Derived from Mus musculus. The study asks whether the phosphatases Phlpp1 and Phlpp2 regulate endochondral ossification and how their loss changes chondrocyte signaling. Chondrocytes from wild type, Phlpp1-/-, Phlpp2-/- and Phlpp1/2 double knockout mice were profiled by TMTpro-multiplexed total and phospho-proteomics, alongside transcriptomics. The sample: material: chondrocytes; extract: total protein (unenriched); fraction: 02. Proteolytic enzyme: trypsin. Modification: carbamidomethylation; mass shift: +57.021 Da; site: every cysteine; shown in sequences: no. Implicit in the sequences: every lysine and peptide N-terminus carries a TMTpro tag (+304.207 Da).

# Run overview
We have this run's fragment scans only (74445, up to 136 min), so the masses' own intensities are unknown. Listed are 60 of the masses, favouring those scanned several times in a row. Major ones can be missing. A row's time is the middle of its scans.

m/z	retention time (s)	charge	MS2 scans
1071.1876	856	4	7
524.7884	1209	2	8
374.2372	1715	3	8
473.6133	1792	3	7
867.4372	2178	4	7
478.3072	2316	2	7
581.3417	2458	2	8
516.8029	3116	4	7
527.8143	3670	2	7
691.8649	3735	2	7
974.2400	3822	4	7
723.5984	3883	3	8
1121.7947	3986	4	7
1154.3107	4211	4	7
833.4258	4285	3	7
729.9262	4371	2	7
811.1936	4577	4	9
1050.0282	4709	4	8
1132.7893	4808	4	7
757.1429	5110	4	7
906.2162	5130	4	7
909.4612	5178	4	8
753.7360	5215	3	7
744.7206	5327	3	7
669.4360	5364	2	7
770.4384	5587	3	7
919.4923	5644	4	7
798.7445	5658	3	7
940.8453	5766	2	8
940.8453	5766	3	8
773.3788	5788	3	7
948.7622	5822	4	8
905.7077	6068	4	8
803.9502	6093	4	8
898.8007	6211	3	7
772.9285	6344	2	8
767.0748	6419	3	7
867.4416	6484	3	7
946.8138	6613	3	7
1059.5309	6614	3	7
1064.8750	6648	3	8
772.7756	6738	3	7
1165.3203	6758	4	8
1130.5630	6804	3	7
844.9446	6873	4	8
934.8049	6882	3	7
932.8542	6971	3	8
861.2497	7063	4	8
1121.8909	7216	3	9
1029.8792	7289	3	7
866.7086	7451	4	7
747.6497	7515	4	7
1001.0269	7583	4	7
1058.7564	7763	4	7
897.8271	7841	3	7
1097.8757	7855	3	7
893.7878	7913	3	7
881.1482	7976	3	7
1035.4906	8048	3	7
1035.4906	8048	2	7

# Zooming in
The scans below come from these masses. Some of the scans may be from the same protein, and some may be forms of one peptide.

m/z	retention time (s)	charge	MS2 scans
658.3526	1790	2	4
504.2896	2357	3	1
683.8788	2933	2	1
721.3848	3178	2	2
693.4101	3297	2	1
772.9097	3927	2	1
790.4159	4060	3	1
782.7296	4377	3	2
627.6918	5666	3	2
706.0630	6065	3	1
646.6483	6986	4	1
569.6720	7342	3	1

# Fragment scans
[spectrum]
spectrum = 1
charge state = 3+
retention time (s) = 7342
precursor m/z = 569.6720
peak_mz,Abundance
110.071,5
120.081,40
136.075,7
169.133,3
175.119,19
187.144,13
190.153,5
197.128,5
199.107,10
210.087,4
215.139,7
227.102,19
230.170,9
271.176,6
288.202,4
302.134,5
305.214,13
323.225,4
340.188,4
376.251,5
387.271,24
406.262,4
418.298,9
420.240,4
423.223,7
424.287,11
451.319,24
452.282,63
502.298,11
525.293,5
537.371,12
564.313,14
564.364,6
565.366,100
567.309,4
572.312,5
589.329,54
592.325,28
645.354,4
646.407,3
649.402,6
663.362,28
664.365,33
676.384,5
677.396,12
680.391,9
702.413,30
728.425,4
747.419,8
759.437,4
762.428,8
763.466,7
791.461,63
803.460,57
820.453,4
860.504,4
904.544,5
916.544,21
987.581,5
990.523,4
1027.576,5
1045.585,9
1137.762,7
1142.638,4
Plausible peptides:
  FIPEITISDVLR (99%)
Source protein: L-2-hydroxyglutarate dehydrogenase, mitochondrial (L2hgdh, Q91YP0)
Identified fragments: 175.12: y1 +R; 288.20: y2 +L; 387.27: y3 +V; 502.30: y4 +D; 589.33: y5 +S; 702.41: y6 +I; 803.46: y7 +T; 916.54: y8 +I; 1045.59: y9 +E; 1142.64: y10 +P; 452.28: b1 +F; 565.37: b2 +I; 791.46: b4 +PE; 904.54: b5 +I; 271.18: y2-NH3; 1027.58: y9-H2O; 987.58: b6-H2O; 424.29: a1; 537.37: a2; 763.47: a4; 187.14: int(IT-CO); 197.13: int(IT-H2O); 199.11: int(PE-CO); 215.14: int(IT); 227.10: int(PE); 302.13: int(SDV); 340.19: int(IPE); 120.08: F immonium; 305.21: tag ion

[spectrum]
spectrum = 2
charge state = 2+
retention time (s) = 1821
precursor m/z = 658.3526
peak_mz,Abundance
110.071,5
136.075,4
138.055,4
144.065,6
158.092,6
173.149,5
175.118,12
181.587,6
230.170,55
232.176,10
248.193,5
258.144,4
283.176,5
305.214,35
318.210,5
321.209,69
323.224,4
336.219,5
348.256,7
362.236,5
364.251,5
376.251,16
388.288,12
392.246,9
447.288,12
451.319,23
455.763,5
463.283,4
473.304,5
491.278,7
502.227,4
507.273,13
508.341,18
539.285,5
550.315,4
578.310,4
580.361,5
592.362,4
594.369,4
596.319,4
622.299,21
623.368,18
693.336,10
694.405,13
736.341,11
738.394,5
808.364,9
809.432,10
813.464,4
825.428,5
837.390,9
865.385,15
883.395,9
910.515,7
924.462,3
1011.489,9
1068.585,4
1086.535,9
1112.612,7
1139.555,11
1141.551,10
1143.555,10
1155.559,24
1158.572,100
Plausible peptides:
  GESN(deam)DGK (99%)
Source protein: Tyrosine-protein phosphatase non-receptor type 11 (Ptpn11, P35235)
Identified fragments: 451.32: y1 +K; 508.34: y2 +G; 623.37: y3 +D; 738.39: y4 +N(deam); 825.43: y5 +S; 362.24: b1 +G; 491.28: b2 +E; 578.31: b3 +S; 693.34: b4 +N(deam); 808.36: b5 +D; 865.39: b6 +G; 463.28: a2; 550.32: a3; 837.39: a6; 305.21: tag ion

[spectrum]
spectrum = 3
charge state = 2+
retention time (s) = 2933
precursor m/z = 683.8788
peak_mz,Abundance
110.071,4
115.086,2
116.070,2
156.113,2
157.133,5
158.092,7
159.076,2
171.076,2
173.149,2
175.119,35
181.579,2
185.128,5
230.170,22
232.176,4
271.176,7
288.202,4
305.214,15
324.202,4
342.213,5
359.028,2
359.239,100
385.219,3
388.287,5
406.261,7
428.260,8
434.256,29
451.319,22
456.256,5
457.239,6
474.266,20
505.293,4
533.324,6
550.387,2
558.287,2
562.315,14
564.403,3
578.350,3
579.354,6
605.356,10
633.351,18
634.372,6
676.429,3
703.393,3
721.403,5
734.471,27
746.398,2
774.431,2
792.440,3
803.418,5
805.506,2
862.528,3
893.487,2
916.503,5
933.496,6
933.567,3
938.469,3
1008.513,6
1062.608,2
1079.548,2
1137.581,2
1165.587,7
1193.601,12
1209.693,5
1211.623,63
Plausible peptides:
  EVTSATN(deam)ALR (99%)
Source protein: U1 small nuclear ribonucleoprotein A (Snrpa, Q62189)
Identified fragments: 175.12: y1 +R; 288.20: y2 +L; 359.24: y3 +A; 474.27: y4 +N(deam); 933.50: y9; 434.26: b1 +E; 533.32: b2 +V; 634.37: b3 +T; 721.40: b4 +S; 792.44: b5 +A; 893.49: b6 +T; 1008.51: b7 +N(deam); 1079.55: b8 +A; 158.09: y1-NH3; 271.18: y2-NH3; 342.21: y3-NH3; 456.26: y4-H2O; 457.24: y4-NH3; 558.29: y5-NH3; 703.39: b4-H2O; 774.43: b5-H2O; 406.26: a1; 157.13: int(AL-CO); 159.08: int(SA); 185.13: int(AL); 305.21: tag ion

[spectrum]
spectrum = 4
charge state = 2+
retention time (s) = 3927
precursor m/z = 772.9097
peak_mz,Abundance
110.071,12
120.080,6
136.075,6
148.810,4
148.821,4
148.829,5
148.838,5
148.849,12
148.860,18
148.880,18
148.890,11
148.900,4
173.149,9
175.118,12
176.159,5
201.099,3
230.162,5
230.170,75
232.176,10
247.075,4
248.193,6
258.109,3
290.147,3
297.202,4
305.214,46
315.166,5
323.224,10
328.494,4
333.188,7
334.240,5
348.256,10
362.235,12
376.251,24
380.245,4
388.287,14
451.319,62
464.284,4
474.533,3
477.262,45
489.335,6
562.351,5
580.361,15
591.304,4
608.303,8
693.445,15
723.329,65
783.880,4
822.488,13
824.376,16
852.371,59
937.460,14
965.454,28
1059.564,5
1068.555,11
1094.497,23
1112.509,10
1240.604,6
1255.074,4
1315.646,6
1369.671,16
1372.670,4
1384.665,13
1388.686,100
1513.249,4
Plausible peptides:
  GDMDELEK (99%)
Source protein: Structural maintenance of chromosomes protein 1A (Smc1a, Q9CU62)
Identified fragments: 451.32: y1 +K; 580.36: y2 +E; 693.45: y3 +L; 822.49: y4 +E; 1068.56: y6 +MD; 362.24: b1 +G; 477.26: b2 +D; 608.30: b3 +M; 723.33: b4 +D; 852.37: b5 +E; 965.45: b6 +L; 1094.50: b7 +E; 562.35: y2-H2O; 334.24: a1; 824.38: a5; 937.46: a6; 305.21: tag ion

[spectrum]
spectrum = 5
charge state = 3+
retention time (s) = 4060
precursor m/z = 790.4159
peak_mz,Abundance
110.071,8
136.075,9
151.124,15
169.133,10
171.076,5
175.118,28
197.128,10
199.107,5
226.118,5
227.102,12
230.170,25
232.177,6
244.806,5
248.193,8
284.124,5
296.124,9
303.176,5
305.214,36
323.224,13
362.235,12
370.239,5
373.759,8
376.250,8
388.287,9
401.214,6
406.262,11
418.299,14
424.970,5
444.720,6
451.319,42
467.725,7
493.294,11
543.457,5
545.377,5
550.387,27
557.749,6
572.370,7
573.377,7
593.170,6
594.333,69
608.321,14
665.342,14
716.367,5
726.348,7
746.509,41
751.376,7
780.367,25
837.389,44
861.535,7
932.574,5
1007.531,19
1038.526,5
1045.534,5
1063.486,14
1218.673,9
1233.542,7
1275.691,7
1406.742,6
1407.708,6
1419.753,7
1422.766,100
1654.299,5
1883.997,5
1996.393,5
Plausible peptides:
  TSN(deam)GDGPESTVSADPVVK (99%)
Source protein: WASH complex subunit 4 (Washc4, Q3UMB9)
Identified fragments: 451.32: y1 +K; 550.39: y2 +V; 746.51: y4 +PV; 373.76: y4²⁺; 861.54: y5 +D; 932.57: y6 +A; 406.26: b1 +T; 493.29: b2 +S; 608.32: b3 +N(deam); 665.34: b4 +G; 780.37: b5 +D; 837.39: b6 +G; 1063.49: b8 +PE; 284.12: int(GPE); 305.21: tag ion

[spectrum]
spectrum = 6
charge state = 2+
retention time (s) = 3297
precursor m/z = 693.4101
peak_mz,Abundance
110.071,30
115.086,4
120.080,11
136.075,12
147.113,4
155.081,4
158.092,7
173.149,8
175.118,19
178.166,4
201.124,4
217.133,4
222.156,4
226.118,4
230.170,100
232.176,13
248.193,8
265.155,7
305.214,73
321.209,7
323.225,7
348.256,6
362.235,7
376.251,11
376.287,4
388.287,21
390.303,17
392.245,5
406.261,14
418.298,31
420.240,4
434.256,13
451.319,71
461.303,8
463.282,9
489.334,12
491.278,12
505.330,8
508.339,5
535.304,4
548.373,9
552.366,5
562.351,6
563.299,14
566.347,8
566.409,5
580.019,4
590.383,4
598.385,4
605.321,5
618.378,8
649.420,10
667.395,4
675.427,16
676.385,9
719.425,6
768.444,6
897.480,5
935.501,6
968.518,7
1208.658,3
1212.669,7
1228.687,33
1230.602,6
Plausible peptides:
  LAETTDK (99%)
Source protein: Tyrosine-protein phosphatase non-receptor type 11 (Ptpn11, P35235)
Identified fragments: 451.32: y1 +K; 566.35: y2 +D; 667.40: y3 +T; 768.44: y4 +T; 897.48: y5 +E; 968.52: y6 +A; 418.30: b1 +L; 489.33: b2 +A; 618.38: b3 +E; 719.43: b4 +T; 935.50: b6 +TD; 390.30: a1; 590.38: a3; 305.21: tag ion

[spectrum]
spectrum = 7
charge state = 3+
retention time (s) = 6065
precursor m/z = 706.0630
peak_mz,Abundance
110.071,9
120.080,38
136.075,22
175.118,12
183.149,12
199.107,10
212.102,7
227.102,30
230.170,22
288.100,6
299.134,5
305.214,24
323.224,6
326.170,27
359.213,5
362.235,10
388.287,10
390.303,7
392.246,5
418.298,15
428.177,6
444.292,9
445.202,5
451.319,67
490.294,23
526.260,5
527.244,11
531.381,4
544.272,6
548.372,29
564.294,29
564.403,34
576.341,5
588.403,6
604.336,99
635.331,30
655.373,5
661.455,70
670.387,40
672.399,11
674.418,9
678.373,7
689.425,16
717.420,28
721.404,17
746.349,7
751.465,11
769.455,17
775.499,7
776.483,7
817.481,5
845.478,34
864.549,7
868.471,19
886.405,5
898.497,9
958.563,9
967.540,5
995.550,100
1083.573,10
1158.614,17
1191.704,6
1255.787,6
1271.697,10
Plausible peptides:
  GQNIQLYPEVPEVLGR (99%)
Source protein: Magnesium-dependent phosphatase 1 (Mdp1, Q9D967)
Identified fragments: 175.12: y1 +R; 444.29: y4 +VLG; 670.39: y6 +PE; 769.46: y7 +V; 898.50: y8 +E; 995.55: y9 +P; 1158.61: y10 +Y; 1271.70: y11 +L; 362.24: b1 +G; 490.29: b2 +Q; 604.34: b3 +N; 717.42: b4 +I; 845.48: b5 +Q; 958.56: b6 +L; 576.34: a3; 689.43: a4; 817.48: a5; 326.17: int(PEV); 136.08: Y immonium; 305.21: tag ion

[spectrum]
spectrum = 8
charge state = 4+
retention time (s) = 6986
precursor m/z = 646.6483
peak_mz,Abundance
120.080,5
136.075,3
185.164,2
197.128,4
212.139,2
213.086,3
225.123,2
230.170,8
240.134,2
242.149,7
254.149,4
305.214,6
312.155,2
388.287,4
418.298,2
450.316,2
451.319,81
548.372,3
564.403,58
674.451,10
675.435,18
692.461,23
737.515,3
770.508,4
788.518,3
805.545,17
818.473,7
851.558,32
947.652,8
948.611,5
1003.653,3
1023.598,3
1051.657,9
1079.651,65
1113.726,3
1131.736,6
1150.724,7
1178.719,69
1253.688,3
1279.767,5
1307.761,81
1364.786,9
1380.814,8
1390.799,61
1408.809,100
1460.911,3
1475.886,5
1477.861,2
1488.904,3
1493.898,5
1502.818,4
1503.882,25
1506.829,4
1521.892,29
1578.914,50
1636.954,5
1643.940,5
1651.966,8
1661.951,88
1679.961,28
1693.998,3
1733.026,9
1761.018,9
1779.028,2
Plausible peptides:
  KNPMVETLGTVLQLK (99%)
Source protein: Tyrosine-protein phosphatase non-receptor type 11 (Ptpn11, P35235)
Identified fragments: 451.32: y1 +K; 564.40: y2 +L; 692.46: y3 +Q; 805.55: y4 +L; 1733.03: y13; 737.52: b1 +K; 851.56: b2 +N; 948.61: b3 +P; 1079.65: b4 +M; 1178.72: b5 +V; 1307.76: b6 +E; 1408.81: b7 +T; 1521.89: b8 +L; 1578.91: b9 +G; 1679.96: b10 +T; 1779.03: b11 +V; 674.45: y3-H2O; 675.44: y3-NH3; 788.52: y4-NH3; 1390.80: b7-H2O; 1503.88: b8-H2O; 1661.95: b10-H2O; 1761.02: b11-H2O; 1051.66: a4; 1150.72: a5; 1279.77: a6; 1380.81: a7; 1493.90: a8; 1651.97: a10; 242.15: int(LQ); 305.21: tag ion

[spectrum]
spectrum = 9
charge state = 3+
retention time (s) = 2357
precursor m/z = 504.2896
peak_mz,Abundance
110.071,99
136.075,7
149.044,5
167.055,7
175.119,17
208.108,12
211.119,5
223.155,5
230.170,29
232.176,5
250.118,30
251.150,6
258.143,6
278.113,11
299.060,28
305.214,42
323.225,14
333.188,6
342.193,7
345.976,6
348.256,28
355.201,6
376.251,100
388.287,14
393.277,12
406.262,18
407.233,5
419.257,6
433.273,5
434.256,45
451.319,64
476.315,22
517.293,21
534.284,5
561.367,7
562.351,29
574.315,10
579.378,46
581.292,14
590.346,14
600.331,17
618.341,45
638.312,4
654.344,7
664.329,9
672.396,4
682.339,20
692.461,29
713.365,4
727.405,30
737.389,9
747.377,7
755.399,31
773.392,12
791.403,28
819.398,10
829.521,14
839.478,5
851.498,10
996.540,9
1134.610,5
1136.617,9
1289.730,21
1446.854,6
Plausible peptides:
  EM(ox)THLQK (99%)
Source protein: Structural maintenance of chromosomes protein 1A (Smc1a, Q9CU62)
Identified fragments: 451.32: y1 +K; 579.38: y2 +Q; 692.46: y3 +L; 829.52: y4 +H; 434.26: b1 +E; 581.29: b2 +M(ox); 682.34: b3 +T; 819.40: b4 +H; 561.37: y2-H2O; 562.35: y2-NH3; 517.29: b2-CH4SO; 618.34: b3-CH4SO; 664.33: b3-H2O; 755.40: b4-CH4SO; 996.54: b6-CH4SO; 406.26: a1; 654.34: a3; 791.40: a4; 110.07: H immonium; 305.21: tag ion

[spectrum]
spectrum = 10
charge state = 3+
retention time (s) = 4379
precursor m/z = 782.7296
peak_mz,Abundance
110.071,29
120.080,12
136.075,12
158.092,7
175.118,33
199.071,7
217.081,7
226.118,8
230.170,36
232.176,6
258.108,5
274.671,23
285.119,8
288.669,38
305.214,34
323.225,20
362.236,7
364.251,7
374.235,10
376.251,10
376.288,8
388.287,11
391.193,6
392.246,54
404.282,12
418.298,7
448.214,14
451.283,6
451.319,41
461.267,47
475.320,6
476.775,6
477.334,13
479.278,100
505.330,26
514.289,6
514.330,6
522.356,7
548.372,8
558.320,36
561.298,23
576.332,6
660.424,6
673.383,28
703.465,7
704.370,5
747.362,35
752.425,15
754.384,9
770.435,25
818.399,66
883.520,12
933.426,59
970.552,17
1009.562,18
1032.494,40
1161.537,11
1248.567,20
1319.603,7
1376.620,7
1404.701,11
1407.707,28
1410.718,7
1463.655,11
Plausible peptides:
  SSPPPLSGASEVDAGELGSER (99%)
Source protein: Protein C-mannosyl-transferase DPY19L1 (Dpy19l1, A6X919)
Identified fragments: 175.12: y1 +R; 391.19: y3 +SE; 448.21: y4 +G; 561.30: y5 +L; 747.36: y7 +GE; 818.40: y8 +A; 933.43: y9 +D; 1032.49: y10 +V; 1161.54: y11 +E; 1248.57: y12 +S; 1319.60: y13 +A; 1376.62: y14 +G; 1463.66: y15 +S; 392.25: b1 +S; 479.28: b2 +S; 576.33: b3 +P; 673.38: b4 +P; 770.44: b5 +P; 883.52: b6 +L; 970.55: b7 +S; 158.09: y1-NH3; 461.27: b2-H2O; 558.32: b3-H2O; 752.43: b5-H2O; 1009.56: b8-H2O; 364.25: a1; 451.28: a2; 199.07: int(SE-H2O); 217.08: int(SE); 258.11: int(AGE); 305.21: tag ion

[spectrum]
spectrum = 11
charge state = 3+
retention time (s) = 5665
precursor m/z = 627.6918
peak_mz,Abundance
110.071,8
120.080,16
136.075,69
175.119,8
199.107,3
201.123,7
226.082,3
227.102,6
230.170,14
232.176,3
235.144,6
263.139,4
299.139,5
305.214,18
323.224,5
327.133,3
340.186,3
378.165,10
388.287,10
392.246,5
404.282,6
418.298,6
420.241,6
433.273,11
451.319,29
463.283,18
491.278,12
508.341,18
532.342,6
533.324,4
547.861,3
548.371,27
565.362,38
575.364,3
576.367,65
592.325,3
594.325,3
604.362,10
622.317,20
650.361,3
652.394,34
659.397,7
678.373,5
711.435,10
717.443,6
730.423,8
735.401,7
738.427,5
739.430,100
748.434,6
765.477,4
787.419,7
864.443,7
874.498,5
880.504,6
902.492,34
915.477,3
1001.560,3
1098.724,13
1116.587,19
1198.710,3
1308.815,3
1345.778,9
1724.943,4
Plausible peptides:
  SALYYVDLSGGK (99%)
Source protein: Acylamino-acid-releasing enzyme (Apeh, Q8R146)
Identified fragments: 451.32: y1 +K; 508.34: y2 +G; 565.36: y3 +G; 652.39: y4 +S; 765.48: y5 +L; 880.50: y6 +D; 392.25: b1 +S; 463.28: b2 +A; 576.37: b3 +L; 739.43: b4 +Y; 902.49: b5 +Y; 1001.56: b6 +V; 1116.59: b7 +D; 548.37: a3; 711.44: a4; 874.50: a5; 201.12: int(LS); 235.14: int(YV-CO); 263.14: int(YV); 299.14: int(YY-CO); 327.13: int(YY); 378.17: int(YVD); 136.08: Y immonium; 305.21: tag ion

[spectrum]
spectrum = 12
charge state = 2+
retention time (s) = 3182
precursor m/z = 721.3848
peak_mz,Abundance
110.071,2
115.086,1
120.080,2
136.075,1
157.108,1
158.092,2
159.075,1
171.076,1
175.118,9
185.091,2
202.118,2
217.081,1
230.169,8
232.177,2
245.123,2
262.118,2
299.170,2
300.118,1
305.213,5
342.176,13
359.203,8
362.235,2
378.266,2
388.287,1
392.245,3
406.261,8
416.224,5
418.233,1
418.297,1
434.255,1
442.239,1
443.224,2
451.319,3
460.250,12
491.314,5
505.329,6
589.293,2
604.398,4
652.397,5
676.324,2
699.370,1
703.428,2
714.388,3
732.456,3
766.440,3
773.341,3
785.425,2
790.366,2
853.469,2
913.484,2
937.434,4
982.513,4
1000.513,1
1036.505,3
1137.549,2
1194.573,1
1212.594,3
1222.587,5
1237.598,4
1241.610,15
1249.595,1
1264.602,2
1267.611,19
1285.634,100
Plausible peptides:
  TVFNSETPSR (99%)
Source protein: Target of Myb1 membrane trafficking protein (Tom1, O88746)
Identified fragments: 175.12: y1 +R; 359.20: y3 +PS; 460.25: y4 +T; 589.29: y5 +E; 676.32: y6 +S; 790.37: y7 +N; 937.43: y8 +F; 1036.51: y9 +V; 406.26: b1 +T; 505.33: b2 +V; 652.40: b3 +F; 766.44: b4 +N; 853.47: b5 +S; 982.51: b6 +E; 157.11: y1-H2O; 158.09: y1-NH3; 245.12: y2-NH3; 342.18: y3-NH3; 442.24: y4-H2O; 443.22: y4-NH3; 773.34: y7-NH3; 378.27: a1; 120.08: F immonium; 305.21: tag ion

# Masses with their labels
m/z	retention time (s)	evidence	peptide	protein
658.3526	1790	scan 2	GESN(deam)DGK	Ptpn11
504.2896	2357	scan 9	EM(ox)THLQK	Smc1a
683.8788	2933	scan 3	EVTSATN(deam)ALR	Snrpa
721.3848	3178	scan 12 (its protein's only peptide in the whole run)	TVFNSETPSR	Tom1 (rests on one peptide)
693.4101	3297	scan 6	LAETTDK	Ptpn11
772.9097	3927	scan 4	GDMDELEK	Smc1a
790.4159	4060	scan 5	TSN(deam)GDGPESTVSADPVVK	Washc4
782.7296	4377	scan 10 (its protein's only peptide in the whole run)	SSPPPLSGASEVDAGELGSER	Dpy19l1 (rests on one peptide)
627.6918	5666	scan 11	SALYYVDLSGGK	Apeh
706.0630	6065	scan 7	GQNIQLYPEVPEVLGR	Mdp1
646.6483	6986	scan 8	KNPMVETLGTVLQLK	Ptpn11
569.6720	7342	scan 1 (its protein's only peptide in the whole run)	FIPEITISDVLR	L2hgdh (rests on one peptide)

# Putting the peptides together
- Scans 2, 6 and 8: 3 peptides of Tyrosine-protein phosphatase non-receptor type 11 (Ptpn11, P35235). These scans cover residues 158-164, 199-213 and 236-242 of its 593 residues.
- Scans 4 and 9: 2 peptides of Structural maintenance of chromosomes protein 1A (Smc1a, Q9CU62). These scans cover residues 331-338 and 904-910 of its 1233 residues.